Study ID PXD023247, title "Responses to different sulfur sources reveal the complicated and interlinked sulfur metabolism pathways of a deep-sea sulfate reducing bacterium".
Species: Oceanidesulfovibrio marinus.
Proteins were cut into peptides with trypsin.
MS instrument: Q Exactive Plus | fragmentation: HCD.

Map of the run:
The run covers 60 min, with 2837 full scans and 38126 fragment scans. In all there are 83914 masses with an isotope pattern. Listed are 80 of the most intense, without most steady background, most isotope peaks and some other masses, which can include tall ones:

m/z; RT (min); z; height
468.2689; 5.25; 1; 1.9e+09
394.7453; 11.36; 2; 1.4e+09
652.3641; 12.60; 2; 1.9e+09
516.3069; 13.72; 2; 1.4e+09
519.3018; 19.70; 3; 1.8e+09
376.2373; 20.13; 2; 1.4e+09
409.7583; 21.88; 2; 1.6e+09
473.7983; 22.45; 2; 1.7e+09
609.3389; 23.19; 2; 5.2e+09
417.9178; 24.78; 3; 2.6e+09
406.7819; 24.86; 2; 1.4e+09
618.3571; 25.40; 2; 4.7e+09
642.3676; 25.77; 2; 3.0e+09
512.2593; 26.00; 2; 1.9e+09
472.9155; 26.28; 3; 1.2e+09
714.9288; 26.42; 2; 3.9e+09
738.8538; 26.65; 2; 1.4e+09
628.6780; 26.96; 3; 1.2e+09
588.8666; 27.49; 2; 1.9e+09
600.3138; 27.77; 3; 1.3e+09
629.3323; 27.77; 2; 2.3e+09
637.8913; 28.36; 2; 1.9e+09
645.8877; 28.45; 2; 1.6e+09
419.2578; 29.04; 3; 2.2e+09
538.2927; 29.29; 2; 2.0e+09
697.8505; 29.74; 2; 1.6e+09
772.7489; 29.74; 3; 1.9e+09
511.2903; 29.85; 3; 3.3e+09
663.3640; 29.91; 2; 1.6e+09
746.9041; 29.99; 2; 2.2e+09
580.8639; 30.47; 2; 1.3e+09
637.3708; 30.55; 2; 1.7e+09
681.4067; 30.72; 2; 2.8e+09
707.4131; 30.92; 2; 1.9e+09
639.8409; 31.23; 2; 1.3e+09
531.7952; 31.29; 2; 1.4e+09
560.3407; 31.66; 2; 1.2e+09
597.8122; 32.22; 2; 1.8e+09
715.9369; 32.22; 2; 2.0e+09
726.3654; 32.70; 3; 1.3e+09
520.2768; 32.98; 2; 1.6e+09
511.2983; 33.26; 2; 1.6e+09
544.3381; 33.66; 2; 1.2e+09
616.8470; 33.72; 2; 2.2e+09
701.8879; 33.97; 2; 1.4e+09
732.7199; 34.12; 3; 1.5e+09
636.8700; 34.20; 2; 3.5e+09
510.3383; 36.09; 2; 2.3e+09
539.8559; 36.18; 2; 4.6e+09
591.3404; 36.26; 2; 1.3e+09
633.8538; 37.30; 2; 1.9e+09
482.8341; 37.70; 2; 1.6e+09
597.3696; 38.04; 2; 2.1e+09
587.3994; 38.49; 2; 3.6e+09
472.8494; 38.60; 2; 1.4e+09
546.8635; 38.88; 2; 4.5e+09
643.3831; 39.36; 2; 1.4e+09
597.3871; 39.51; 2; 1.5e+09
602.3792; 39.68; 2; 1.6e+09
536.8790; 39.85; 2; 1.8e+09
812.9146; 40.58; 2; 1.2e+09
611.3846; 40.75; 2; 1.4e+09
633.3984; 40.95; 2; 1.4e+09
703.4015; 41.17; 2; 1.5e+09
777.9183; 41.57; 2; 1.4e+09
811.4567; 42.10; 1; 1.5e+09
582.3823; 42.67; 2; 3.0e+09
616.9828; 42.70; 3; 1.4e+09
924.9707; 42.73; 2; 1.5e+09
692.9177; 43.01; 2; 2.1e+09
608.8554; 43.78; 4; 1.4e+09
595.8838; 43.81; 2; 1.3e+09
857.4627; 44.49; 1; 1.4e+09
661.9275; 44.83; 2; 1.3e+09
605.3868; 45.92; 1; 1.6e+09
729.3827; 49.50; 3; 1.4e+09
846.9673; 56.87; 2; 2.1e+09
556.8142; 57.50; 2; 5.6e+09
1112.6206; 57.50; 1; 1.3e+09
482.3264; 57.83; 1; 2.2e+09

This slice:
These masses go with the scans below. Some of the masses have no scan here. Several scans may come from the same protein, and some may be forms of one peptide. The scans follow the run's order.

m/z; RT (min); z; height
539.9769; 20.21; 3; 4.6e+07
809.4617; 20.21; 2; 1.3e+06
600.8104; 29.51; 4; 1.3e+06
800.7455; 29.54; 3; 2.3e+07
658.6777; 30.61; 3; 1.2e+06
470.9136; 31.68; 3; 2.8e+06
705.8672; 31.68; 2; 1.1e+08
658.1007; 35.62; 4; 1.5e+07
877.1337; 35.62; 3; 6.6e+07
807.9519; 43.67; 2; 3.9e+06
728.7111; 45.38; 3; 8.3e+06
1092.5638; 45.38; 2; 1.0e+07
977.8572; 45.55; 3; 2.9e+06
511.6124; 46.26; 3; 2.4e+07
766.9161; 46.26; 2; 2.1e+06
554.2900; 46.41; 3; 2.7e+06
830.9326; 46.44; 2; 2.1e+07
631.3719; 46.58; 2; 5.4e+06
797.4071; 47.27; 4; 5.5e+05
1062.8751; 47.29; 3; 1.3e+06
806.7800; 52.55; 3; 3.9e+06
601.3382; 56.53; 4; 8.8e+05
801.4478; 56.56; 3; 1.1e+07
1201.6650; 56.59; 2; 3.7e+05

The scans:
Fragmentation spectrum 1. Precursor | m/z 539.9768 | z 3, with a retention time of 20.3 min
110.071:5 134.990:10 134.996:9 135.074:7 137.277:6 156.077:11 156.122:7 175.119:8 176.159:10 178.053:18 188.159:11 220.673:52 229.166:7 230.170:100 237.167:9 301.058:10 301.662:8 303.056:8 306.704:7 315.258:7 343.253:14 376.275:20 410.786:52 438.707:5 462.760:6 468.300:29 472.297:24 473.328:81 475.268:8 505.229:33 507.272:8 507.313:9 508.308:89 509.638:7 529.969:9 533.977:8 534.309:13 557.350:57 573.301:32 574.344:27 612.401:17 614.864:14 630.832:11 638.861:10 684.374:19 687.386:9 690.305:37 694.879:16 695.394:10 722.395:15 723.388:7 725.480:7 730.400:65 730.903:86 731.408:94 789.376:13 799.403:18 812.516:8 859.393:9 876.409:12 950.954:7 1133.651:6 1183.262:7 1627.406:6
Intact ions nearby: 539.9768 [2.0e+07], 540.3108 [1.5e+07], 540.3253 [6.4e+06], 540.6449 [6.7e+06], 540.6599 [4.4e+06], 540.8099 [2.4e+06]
Annotation: 230.17 cleaved tag, 237.17 y2^2, 306.70 y3-NH3^2, 376.28 y1, 473.33 y2, 505.23 b2, 533.98 p-H2O^3, 534.31 p-H2O^3+i, 557.35 y8^2, 573.30 b8^2, 612.40 y3-NH3, 614.86 y9^2, 690.31 b4, 725.48 y4-NH3, 789.38 b5, 812.52 y5-NH3, 876.41 b6
Best match: (tmt)-C(cam)DANVSIRPK(tmt) (almost certain, 99%)

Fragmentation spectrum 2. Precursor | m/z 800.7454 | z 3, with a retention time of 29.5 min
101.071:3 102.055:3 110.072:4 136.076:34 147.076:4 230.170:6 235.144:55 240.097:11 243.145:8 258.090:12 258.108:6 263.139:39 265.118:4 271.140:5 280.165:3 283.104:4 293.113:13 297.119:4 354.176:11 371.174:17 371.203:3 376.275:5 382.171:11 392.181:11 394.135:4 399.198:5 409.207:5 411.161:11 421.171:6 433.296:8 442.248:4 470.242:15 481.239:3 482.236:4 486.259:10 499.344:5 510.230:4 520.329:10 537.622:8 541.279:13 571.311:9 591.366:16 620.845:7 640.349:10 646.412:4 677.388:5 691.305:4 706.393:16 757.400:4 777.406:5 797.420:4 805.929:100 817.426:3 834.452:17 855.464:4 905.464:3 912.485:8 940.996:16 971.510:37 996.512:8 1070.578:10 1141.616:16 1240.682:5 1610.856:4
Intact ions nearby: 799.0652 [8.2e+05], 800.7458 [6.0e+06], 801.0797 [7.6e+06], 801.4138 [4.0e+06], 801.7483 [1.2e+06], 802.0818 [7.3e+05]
Annotation: 101.07 imm(Q), 102.06 imm(E), 110.07 imm(H), 136.08 imm(Y), 230.17 cleaved tag, 235.14 a2, 240.10 EQ-H2O internal, 258.09 PC(cam) internal, 258.11 EQ internal, 263.14 b2, 265.12 YE-CO internal, 271.14 GGGV internal, 293.11 YE internal, 371.17 PC(cam)L internal, 376.28 y1, 392.18 b3, 421.17 YEQ internal, 433.30 y2, 470.24 VPC(cam)L internal, 486.26 y7^2, 520.33 y3, 541.28 PC(cam)LVA internal, 571.31 y9^2, 591.37 y4, 620.85 y10^2, 640.35 PC(cam)LVAV internal, 677.39 y11^2, 691.31 b7, 706.39 y5, 757.40 y12^2, 797.42 y13-NH3^2, 805.93 y13^2, 817.43 y6-NH3, 834.45 y6, 855.46 y14^2, 912.49 y16^2, 941.00 y17^2, 971.51 y7, 996.51 y18-NH3^2, 1070.58 y8, 1141.62 y9, 1240.68 y10, 1610.86 y13
Best match: VYEQGGGVPC(cam)LVAVHQDASGK(tmt) (almost certain, 99%)

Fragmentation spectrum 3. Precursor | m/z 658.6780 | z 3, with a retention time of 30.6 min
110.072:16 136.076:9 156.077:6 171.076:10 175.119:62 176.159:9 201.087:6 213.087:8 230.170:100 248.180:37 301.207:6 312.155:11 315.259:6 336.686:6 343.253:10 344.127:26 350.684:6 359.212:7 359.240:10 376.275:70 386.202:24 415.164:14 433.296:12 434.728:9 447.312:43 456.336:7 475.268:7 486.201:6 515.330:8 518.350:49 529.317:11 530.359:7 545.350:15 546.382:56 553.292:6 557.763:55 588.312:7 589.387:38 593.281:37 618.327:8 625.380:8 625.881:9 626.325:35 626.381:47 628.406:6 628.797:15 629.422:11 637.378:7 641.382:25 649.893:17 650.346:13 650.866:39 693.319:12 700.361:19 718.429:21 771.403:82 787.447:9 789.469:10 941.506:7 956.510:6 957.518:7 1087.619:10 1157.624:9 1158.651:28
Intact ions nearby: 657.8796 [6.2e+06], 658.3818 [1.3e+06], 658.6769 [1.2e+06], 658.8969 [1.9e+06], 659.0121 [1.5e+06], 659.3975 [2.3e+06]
Annotation: 110.07 imm(H), 201.09 AE internal, 230.17 cleaved tag, 344.13 PMD internal, 350.68 b4^2, 359.21 b1, 376.28 y1, 386.20 b5^2, 415.16 APMD internal, 434.73 b6^2, 447.31 y2, 486.20 PMDAA internal, 518.35 y3, 553.29 b3, 557.76 b8^2, 589.39 y4, 593.28 b9^2, 628.80 b10^2, 693.32 b11^2, 700.36 b4, 718.43 y5, 771.40 b5, 789.47 y6, 957.52 y8-H2O
Best match: (tmt)-EHGFAPMDAAEAAAK(tmt) (almost certain, 99%)

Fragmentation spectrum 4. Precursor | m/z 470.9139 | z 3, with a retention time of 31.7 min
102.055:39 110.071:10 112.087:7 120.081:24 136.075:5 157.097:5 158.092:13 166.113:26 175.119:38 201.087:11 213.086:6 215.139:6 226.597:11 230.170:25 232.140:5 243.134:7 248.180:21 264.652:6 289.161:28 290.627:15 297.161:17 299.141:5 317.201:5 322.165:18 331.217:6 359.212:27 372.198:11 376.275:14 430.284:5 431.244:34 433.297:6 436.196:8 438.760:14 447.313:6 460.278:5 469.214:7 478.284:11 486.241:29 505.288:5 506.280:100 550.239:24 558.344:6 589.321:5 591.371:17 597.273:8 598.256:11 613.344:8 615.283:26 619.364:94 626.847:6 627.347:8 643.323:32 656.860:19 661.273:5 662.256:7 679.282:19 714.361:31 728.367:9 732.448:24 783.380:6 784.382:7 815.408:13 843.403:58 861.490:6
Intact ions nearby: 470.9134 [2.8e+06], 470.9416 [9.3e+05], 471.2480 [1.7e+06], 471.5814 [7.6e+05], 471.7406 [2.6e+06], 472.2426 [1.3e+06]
Annotation: 102.06 imm(E), 112.09 imm(R-NH3), 120.08 imm(F), 158.09 y1-NH3, 175.12 y1, 215.14 LE-CO internal, 230.17 cleaved tag, 232.14 y2, 243.13 LE internal, 289.16 y3, 331.22 a1, 359.21 b1, 372.20 y4-CH4SO, 436.20 y4, 478.28 a2, 486.24 y5-CH4SO, 506.28 b2, 550.24 y5, 591.37 a3, 615.28 y6-CH4SO, 619.36 b3, 661.27 y6-H2O, 662.26 y6-NH3, 679.28 y6, 728.37 y7-CH4SO, 732.45 b4, 861.49 b5
Best match: (tmt)-EFILENM(ox)GGR (almost certain, 99%)

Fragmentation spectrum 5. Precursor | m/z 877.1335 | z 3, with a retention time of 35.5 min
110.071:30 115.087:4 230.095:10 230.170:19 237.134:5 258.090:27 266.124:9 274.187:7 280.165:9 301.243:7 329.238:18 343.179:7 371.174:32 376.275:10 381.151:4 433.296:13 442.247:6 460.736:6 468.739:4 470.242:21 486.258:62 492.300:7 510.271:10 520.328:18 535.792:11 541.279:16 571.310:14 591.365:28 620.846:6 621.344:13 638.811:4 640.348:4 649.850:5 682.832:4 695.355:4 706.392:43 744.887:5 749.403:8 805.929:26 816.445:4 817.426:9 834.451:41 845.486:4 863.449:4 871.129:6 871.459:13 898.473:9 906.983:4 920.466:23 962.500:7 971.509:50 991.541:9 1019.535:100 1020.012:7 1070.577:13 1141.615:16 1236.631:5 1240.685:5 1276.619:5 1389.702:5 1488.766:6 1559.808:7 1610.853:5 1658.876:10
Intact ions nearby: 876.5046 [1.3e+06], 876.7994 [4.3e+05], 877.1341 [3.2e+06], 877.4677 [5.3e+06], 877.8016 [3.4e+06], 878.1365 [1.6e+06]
Relative to scan 2, the neutral mass is about 229.16 Da heavier. Recurring here: scan 2's y7^2, y8, y9, y9^2, y10, y10^2, y13 and y13^2. Moved by the same mass: scan 2's b2 to 492.30, b3 to 621.34, b7 to 920.47.
Annotation: 110.07 imm(H), 230.10 PC(cam)-CO internal, 230.17 cleaved tag, 237.13 VH internal, 258.09 PC(cam) internal, 266.12 HQ internal, 301.24 a1, 329.24 b1, 371.17 PC(cam)L internal, 376.28 y1, 381.15 HQD internal, 433.30 y2, 470.24 VPC(cam)L internal, 486.26 y7^2, 492.30 b2, 520.33 y3, 535.79 y8^2, 541.28 PC(cam)LVA internal, 571.31 y9^2, 591.37 y4, 620.85 y10^2, 621.34 b3, 640.35 PC(cam)LVAV internal, 706.39 y5, 749.40 b4, 805.93 y13^2, 816.45 y6-H2O, 817.43 y6-NH3, 834.45 y6, 863.45 b6, 871.13 p-H2O^3, 871.46 p-NH3^3, 898.47 b15^2, 920.47 b7, 962.50 b16^2, 971.51 y7, 991.54 a8, 1019.54 b8, 1020.01 b17^2, 1070.58 y8, 1141.62 y9, 1240.69 y10, 1276.62 b10, 1389.70 b11, 1488.77 b12, 1559.81 b13, 1610.85 y13, 1658.88 b14
Best match: (tmt)-VYEQGGGVPC(cam)LVAVHQDASGK(tmt) (almost certain, 99%)

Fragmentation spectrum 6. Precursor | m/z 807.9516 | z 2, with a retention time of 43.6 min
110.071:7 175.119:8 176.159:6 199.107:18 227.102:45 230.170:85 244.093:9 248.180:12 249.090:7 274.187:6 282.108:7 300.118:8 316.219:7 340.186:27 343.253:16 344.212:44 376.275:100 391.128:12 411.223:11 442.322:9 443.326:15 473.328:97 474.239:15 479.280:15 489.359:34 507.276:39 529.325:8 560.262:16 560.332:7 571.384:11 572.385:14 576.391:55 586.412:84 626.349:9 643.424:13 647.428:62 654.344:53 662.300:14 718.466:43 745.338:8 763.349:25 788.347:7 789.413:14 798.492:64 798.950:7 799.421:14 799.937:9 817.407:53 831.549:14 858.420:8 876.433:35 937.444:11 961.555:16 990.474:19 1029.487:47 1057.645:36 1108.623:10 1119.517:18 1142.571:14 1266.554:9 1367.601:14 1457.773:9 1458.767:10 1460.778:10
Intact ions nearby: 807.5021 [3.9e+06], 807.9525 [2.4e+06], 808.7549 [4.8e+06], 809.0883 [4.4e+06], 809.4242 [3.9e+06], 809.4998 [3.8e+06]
Annotation: 230.17 cleaved tag, 316.22 a1, 344.21 b1, 376.28 y1, 473.33 y2, 479.28 a2, 507.28 b2, 586.41 y3, 626.35 a3, 654.34 b3, 789.41 a4, 798.49 y5, 798.95 p-H2O^2, 817.41 b4, 961.56 y6, 1029.49 b6, 1108.62 y7, 1142.57 b7
Best match: (tmt)-NYFYPDLPK(tmt) (almost certain, 99%)

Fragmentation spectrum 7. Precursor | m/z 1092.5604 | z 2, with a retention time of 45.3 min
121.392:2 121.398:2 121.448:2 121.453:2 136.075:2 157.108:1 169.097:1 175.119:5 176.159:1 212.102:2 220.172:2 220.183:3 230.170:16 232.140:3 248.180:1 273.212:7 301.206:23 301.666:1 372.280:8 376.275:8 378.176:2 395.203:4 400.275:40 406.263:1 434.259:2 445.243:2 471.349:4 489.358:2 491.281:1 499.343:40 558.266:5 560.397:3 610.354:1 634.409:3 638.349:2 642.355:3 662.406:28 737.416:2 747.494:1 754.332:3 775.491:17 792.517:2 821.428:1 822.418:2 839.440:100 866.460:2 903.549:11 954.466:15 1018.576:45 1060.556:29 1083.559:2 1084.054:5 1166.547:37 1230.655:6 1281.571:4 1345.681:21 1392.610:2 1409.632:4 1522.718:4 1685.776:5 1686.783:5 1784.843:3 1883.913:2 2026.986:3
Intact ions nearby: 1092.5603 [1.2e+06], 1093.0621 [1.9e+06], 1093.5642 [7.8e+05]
Annotation: 136.08 imm(Y), 157.11 y1-H2O, 169.10 PA internal, 175.12 y1, 230.17 cleaved tag, 232.14 y2, 273.21 a1, 301.21 b1, 372.28 a2, 378.18 y3-NH3, 395.20 y3, 400.28 b2, 445.24 PALY internal, 471.35 a3, 499.34 b3, 558.27 y4, 634.41 a4, 662.41 b4, 747.49 a5, 775.49 b5, 822.42 y7-NH3, 839.44 y7, 903.55 b6, 954.47 y8, 1018.58 b7, 1083.56 p-H2O^2, 1084.05 p-NH3^2, 1166.55 y10, 1230.66 b9, 1281.57 y11, 1345.68 b10, 1392.61 y12-NH3, 1409.63 y12, 1522.72 y13, 1685.78 y14, 1686.78 y14+i, 1784.84 y15, 1883.91 y16
Best match: (tmt)-AVVYLQDPDDPALYYGR (almost certain, 99%)

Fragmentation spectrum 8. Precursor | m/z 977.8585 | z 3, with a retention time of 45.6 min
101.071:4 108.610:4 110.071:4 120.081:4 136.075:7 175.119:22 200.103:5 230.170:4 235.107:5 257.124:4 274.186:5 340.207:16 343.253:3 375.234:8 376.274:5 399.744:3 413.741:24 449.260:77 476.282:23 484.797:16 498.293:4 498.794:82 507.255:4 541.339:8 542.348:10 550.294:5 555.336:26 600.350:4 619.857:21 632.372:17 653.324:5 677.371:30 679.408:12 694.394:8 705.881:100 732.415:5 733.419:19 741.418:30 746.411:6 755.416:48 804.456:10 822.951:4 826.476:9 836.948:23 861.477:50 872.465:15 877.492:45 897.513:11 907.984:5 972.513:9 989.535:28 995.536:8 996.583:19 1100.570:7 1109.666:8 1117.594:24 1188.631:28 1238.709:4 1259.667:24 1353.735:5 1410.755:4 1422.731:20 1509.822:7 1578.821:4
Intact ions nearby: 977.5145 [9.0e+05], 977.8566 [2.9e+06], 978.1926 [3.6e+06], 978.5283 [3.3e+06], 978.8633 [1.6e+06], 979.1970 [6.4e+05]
Annotation: 101.07 imm(Q), 110.07 imm(H), 120.08 imm(F), 136.08 imm(Y), 175.12 y1, 200.10 AQ internal, 230.17 cleaved tag, 235.11 YA internal, 257.12 QQ internal, 274.19 y2, 340.21 b4^2, 343.25 b1, 375.23 y3, 413.74 b5^2, 449.26 b6^2, 476.28 y4, 498.79 b7^2, 542.35 b3, 550.29 y11-H2O^2, 555.34 b8^2, 619.86 b9^2, 632.37 y6, 677.37 b10^2, 679.41 b4, 705.88 b11^2, 733.42 y7, 746.41 b12-H2O^2, 755.42 b12^2, 804.46 y8, 826.48 b5, 836.95 b13^2, 861.48 y9, 872.47 b14^2, 897.51 b6, 907.98 b15^2, 972.51 y10-NH3, 989.54 y10, 996.58 b7, 1100.57 y11-NH3, 1109.67 b8, 1117.59 y11, 1188.63 y12, 1238.71 b9, 1259.67 y13, 1353.74 b10, 1410.76 b11, 1422.73 y14, 1509.82 b12, 1578.82 y16
Best match: (tmt)-LAQHFAVIEDGVYAAQQGATGVTTVR (almost certain, 99%)

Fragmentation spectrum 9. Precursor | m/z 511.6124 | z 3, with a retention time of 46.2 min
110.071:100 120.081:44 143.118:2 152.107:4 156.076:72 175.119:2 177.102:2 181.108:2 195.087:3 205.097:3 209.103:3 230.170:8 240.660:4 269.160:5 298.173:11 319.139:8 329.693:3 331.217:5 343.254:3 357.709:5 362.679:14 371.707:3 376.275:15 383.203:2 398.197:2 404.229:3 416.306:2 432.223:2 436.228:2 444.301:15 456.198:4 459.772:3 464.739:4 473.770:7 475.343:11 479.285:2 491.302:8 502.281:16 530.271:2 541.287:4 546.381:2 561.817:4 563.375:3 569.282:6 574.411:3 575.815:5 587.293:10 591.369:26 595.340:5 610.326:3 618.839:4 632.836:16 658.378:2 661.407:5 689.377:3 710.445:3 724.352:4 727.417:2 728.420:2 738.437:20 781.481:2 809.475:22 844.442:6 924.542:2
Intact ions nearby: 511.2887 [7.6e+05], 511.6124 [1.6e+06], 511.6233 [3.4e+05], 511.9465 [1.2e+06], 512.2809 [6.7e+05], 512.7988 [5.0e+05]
Annotation: 110.07 imm(H), 120.08 imm(F), 156.08 y1, 177.10 GF-CO internal, 181.11 AH-CO internal, 195.09 HG internal, 205.10 GF internal, 209.10 AH internal, 230.17 cleaved tag, 269.16 y2, 319.14 GFN internal, 331.22 b1, 362.68 y6^2, 383.20 y3, 398.20 y7^2, 416.31 a2, 432.22 GFNI internal, 444.30 b2, 456.20 HGFN internal, 473.77 b6^2, 502.28 b7^2, 530.27 y4, 563.38 a3, 575.82 b8^2, 587.29 y5, 591.37 b3, 632.84 b9^2, 689.38 b10^2, 710.45 a4, 724.35 y6, 738.44 b4, 781.48 a5, 809.48 b5
Best match: (tmt)-TLFFAHGFNIH (almost certain, 99%)

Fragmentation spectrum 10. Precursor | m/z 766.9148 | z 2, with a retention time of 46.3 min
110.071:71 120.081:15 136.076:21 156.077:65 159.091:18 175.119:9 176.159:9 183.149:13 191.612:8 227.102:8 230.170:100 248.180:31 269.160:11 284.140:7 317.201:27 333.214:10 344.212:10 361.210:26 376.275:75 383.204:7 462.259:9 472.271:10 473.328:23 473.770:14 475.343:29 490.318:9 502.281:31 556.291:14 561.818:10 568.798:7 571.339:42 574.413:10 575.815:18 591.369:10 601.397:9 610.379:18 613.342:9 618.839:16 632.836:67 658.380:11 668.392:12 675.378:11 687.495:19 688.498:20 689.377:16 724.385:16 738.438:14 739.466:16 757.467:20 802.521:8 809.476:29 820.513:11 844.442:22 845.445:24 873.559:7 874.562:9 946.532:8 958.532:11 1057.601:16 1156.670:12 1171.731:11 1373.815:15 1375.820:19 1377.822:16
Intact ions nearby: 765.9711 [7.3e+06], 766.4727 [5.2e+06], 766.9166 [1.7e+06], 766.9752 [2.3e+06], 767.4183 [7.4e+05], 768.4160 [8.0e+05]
The same neutral mass as scan 9, in a different charge state and at about the same time. Shared peaks include that scan's b6^2, b7^2, b8^2, b9^2, b10^2, y1, y2 and y3.
Annotation: 110.07 imm(H), 120.08 imm(F), 156.08 y1, 230.17 cleaved tag, 269.16 y2, 383.20 y3, 473.77 b6^2, 502.28 b7^2, 575.82 b8^2, 591.37 b3, 632.84 b9^2, 689.38 b10^2, 738.44 b4, 809.48 b5, 946.53 b6
Best match: (tmt)-TLFFAHGFNIH (almost certain, 99%)

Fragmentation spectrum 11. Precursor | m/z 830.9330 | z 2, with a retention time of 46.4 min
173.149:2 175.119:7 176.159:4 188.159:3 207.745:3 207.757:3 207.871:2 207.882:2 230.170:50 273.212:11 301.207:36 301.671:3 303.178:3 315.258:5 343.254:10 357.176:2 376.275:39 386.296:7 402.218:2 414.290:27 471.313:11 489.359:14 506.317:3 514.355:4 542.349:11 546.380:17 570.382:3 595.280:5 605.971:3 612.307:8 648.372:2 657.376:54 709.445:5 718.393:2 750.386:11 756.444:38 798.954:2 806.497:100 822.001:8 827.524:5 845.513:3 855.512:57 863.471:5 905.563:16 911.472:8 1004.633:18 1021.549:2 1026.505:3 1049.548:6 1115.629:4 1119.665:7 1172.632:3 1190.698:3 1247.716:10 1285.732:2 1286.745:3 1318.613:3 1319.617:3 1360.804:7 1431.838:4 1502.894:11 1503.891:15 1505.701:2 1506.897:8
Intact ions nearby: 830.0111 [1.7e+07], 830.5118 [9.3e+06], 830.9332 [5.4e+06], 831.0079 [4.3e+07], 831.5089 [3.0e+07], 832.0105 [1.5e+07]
Annotation: 175.12 y1, 230.17 cleaved tag, 315.26 a1, 343.25 b1, 506.32 b2, 595.28 y6-NH3, 612.31 y6, 750.39 b4, 863.47 b5, 911.47 y8, 1021.55 a6, 1026.51 y9, 1049.55 b6, 1318.61 y11, 1319.62 y11+i
Best match: (tmt)-LYEDLWPGGPER (highly likely, 90%)

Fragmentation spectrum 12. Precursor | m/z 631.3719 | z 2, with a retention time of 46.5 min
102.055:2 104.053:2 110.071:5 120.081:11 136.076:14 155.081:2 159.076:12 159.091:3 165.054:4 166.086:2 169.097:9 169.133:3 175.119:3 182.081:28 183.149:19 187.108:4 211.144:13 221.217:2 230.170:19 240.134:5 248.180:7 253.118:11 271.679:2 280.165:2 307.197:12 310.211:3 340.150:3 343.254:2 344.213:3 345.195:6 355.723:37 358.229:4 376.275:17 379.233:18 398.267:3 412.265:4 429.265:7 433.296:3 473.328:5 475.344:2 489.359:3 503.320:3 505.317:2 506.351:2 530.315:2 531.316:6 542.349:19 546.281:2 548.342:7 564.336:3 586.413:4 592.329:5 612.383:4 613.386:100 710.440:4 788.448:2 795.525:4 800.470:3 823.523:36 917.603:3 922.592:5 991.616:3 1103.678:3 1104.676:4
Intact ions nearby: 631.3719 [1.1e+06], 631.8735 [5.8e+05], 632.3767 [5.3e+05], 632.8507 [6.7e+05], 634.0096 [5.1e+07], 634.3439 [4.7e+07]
Annotation: 136.08 imm(Y), 159.08 SA internal, 169.10 AP internal, 182.08 y1, 183.15 PI-CO internal, 187.11 VS internal, 211.14 PI internal, 230.17 cleaved tag, 253.12 y2, 310.21 PIV internal, 340.15 y3, 358.23 b1, 429.27 b2, 542.35 b3, 613.39 b4, 710.44 b5, 795.53 a6, 823.52 b6, 922.59 b7, 991.62 b8-H2O
Best match: (tmt)-QALAPIVSAY (almost certain, 99%)

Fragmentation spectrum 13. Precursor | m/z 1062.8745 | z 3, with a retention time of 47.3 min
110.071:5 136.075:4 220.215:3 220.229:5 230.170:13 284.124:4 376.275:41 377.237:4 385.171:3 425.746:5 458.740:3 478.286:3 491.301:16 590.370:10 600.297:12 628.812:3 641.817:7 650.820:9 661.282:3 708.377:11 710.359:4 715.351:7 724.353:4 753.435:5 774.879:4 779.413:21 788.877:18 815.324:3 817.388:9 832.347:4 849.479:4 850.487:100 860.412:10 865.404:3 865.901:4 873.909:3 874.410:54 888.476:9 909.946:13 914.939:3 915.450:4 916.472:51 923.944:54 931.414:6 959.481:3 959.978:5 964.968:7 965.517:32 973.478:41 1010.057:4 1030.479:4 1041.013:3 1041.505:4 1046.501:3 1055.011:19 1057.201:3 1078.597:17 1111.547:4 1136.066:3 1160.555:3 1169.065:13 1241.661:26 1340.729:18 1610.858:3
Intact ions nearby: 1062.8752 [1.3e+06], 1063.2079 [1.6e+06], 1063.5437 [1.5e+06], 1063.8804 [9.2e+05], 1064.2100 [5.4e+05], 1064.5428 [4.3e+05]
Annotation: 110.07 imm(H), 136.08 imm(Y), 230.17 cleaved tag, 284.12 PGE internal, 376.28 y1, 377.24 b1, 385.17 PGET internal, 425.75 y5^2, 458.74 b6^2, 478.29 b2, 491.30 y2, 590.37 y3, 600.30 b9^2, 641.82 b10-H2O^2, 650.82 b10^2, 661.28 PGETFE internal, 708.38 b4, 715.35 b11-H2O^2, 724.35 b11^2, 753.44 y4, 779.41 b5, 788.88 b12^2, 817.39 b13^2, 850.49 y5, 865.40 b14-H2O^2, 865.90 b14-NH3^2, 874.41 b14^2, 888.48 a6, 914.94 b15-H2O^2, 916.47 b6, 923.94 b15^2, 964.97 b16-NH3^2, 965.52 y6, 973.48 b16^2, 1046.50 b17-NH3^2, 1055.01 b17^2, 1057.20 p-NH3^3, 1078.60 y7, 1111.55 b18^2, 1136.07 y18^2, 1160.56 b19-NH3^2, 1169.07 b19^2, 1241.66 y8, 1340.73 y9, 1610.86 y12
Best match: (tmt)-FTTEAHPGETFEGNVVYIDPYVDK(tmt) (almost certain, 99%)

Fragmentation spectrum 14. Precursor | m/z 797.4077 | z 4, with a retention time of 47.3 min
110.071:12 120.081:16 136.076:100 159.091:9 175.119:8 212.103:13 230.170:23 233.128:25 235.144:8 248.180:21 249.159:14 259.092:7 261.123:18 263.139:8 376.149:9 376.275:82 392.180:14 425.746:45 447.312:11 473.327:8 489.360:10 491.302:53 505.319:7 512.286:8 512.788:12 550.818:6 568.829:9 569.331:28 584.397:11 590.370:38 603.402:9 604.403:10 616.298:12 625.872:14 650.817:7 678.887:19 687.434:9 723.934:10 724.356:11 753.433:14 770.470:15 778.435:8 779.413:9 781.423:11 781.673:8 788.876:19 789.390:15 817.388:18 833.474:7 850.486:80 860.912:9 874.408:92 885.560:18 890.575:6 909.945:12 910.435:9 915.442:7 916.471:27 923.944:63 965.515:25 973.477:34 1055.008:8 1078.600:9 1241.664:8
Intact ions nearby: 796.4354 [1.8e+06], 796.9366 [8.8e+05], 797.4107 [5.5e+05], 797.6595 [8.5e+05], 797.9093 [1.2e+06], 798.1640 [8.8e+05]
The same neutral mass as scan 13, in a different charge state and at about the same time. Recurring here: scan 13's y2, y3, y4, y5, y5^2, y6, y7 and y8.
Annotation: 110.07 imm(H), 120.08 imm(F), 136.08 imm(Y), 230.17 cleaved tag, 233.13 PY-CO internal, 235.14 VY-CO internal, 261.12 PY internal, 263.14 VY internal, 376.15 DPY internal, 376.28 y1, 392.18 YID internal, 425.75 y5^2, 491.30 y2, 590.37 y3, 650.82 b10^2, 724.36 b11^2, 753.43 y4, 779.41 b5, 788.88 b12^2, 817.39 b13^2, 850.49 y5, 874.41 b14^2, 916.47 b6, 923.94 b15^2, 965.52 y6, 973.48 b16^2, 1055.01 b17^2, 1078.60 y7, 1241.66 y8
Best match: (tmt)-FTTEAHPGETFEGNVVYIDPYVDK(tmt) (almost certain, 99%)

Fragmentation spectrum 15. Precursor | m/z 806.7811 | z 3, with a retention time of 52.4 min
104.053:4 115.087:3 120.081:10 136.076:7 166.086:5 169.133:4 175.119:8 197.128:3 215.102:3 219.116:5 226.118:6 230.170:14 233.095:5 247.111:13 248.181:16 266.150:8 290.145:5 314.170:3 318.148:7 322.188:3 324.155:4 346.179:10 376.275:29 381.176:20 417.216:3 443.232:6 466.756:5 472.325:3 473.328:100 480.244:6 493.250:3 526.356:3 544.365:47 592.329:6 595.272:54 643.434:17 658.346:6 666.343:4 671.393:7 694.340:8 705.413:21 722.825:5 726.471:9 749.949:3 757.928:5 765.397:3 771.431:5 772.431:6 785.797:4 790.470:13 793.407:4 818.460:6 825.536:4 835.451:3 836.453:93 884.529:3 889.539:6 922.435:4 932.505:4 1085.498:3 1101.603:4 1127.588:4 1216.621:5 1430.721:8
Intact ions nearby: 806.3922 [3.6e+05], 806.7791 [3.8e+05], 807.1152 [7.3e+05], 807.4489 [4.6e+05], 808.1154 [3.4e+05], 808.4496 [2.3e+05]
Annotation: 104.05 imm(M), 120.08 imm(F), 215.10 DV internal, 219.12 VM(ox)-CO internal, 230.17 cleaved tag, 247.11 VM(ox) internal, 266.15 PPA internal, 314.17 VDV internal, 318.15 M(ox)VA internal, 346.18 VVM(ox) internal, 376.28 y1, 381.18 PPAD internal, 417.22 VM(ox)VA internal, 473.33 y2, 480.24 PPADV internal, 526.36 y3-H2O, 544.37 y3, 592.33 b3, 595.27 PPADVD internal, 643.43 y4, 705.41 b4, 726.47 y5-CH4SO, 790.47 y5, 825.54 y6-CH4SO, 836.45 b5, 889.54 y6, 1101.60 b8, 1216.62 b9, 1430.72 b11
Best match: (tmt)-FSQIMPPADVDVVM(ox)VAPK(tmt) (almost certain, 99%)

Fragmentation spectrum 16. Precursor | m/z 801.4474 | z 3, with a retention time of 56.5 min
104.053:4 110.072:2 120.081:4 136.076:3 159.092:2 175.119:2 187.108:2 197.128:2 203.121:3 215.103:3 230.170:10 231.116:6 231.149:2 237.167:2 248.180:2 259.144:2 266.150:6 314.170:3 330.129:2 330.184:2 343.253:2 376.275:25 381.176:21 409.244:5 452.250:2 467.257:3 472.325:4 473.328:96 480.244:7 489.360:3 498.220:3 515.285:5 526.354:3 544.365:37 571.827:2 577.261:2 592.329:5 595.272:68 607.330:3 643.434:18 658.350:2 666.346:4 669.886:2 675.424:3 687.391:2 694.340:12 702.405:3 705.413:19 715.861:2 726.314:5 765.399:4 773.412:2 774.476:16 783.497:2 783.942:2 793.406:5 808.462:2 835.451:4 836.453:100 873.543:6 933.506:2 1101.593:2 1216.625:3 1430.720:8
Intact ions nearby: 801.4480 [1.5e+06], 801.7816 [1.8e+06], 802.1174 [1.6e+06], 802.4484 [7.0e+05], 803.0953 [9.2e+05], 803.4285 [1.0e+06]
Relative to scan 15, this peptide measures about 16.00 Da lighter. The peaks in common include that scan's b5, b8, b9, b11, y1, y2, y3 and y4. Moved by the same mass: that scan's y5 to 774.48, y6 to 873.54.
Annotation: 104.05 imm(M), 120.08 imm(F), 187.11 DV-CO internal, 203.12 VM-CO internal, 215.10 DV internal, 230.17 cleaved tag, 231.12 VM internal, 237.17 y2^2, 266.15 PPA internal, 314.17 VDV internal, 330.13 DVD internal, 330.18 VVM internal, 376.28 y1, 381.18 PPAD internal, 473.33 y2, 480.24 PPADV internal, 498.22 PADVD internal, 526.35 y3-H2O, 544.37 y3, 592.33 b3, 595.27 PPADVD internal, 643.43 y4, 705.41 b4, 774.48 y5, 783.94 y13^2, 808.46 a5, 836.45 b5, 873.54 y6, 933.51 b6, 1101.59 b8, 1216.63 b9, 1430.72 b11
Best match: (tmt)-FSQIMPPADVDVVMVAPK(tmt) (almost certain, 99%)

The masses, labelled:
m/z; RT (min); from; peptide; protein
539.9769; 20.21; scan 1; (tmt)-C(cam)DANVSIRPK(tmt); gatB
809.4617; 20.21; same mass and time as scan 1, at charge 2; (tmt)-C(cam)DANVSIRPK(tmt); gatB
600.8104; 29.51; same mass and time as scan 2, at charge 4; VYEQGGGVPC(cam)LVAVHQDASGK(tmt); ilvC
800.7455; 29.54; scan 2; VYEQGGGVPC(cam)LVAVHQDASGK(tmt); ilvC
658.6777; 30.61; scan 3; (tmt)-EHGFAPMDAAEAAAK(tmt); ilvC
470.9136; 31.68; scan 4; (tmt)-EFILENM(ox)GGR; ilvC
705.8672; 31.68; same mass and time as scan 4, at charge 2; (tmt)-EFILENM(ox)GGR; ilvC
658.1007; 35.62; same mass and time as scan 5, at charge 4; (tmt)-VYEQGGGVPC(cam)LVAVHQDASGK(tmt); ilvC
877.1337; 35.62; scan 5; (tmt)-VYEQGGGVPC(cam)LVAVHQDASGK(tmt); ilvC
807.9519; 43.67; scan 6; (tmt)-NYFYPDLPK(tmt); gatB
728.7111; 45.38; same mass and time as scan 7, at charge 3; (tmt)-AVVYLQDPDDPALYYGR; Efflux RND transporter periplasmic adaptor subunit (A0A6P1ZDY5)
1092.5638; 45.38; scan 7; (tmt)-AVVYLQDPDDPALYYGR; Efflux RND transporter periplasmic adaptor subunit (A0A6P1ZDY5)
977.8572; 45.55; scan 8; (tmt)-LAQHFAVIEDGVYAAQQGATGVTTVR; Efflux RND transporter periplasmic adaptor subunit (A0A6P1ZDY5)
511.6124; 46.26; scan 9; (tmt)-TLFFAHGFNIH; ilvC
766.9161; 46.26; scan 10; (tmt)-TLFFAHGFNIH; ilvC
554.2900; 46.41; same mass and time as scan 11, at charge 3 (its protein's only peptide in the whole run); (tmt)-LYEDLWPGGPER; rnc (rests on one peptide)
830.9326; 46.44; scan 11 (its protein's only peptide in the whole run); (tmt)-LYEDLWPGGPER; rnc (rests on one peptide)
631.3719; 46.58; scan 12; (tmt)-QALAPIVSAY; Efflux RND transporter periplasmic adaptor subunit (A0A6P1ZDY5)
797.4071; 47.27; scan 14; (tmt)-FTTEAHPGETFEGNVVYIDPYVDK(tmt); Efflux RND transporter periplasmic adaptor subunit (A0A6P1ZDY5)
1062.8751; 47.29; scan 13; (tmt)-FTTEAHPGETFEGNVVYIDPYVDK(tmt); Efflux RND transporter periplasmic adaptor subunit (A0A6P1ZDY5)
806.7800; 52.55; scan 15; (tmt)-FSQIMPPADVDVVM(ox)VAPK(tmt); ilvC
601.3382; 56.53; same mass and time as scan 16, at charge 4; (tmt)-FSQIMPPADVDVVMVAPK(tmt); ilvC
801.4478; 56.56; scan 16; (tmt)-FSQIMPPADVDVVMVAPK(tmt); ilvC
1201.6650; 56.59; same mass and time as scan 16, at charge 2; (tmt)-FSQIMPPADVDVVMVAPK(tmt); ilvC

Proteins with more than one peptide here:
- Scans 1 and 6: 2 peptides of Aspartyl/glutamyl-tRNA(Asn/Gln) amidotransferase subunit B (gatB, A0A6P1ZJX9). These scans cover residues 81-89 and 194-203 of its 477 residues.
- Scans 2, 3, 4, 5, 9, 10, 15 and 16: 5 peptides of Ketol-acid reductoisomerase (NADP(+)) (ilvC, A0A6P1ZGI2). These scans cover residues 58-72, 101-129, 138-158 and 288-297 of its 328 residues.
- Scans 7, 8, 12, 13 and 14: 4 peptides of Efflux RND transporter periplasmic adaptor subunit (DQK91_16955, A0A6P1ZDY5). These scans cover residues 302-325, 378-394, 489-514 and 772-781 of its 917 residues.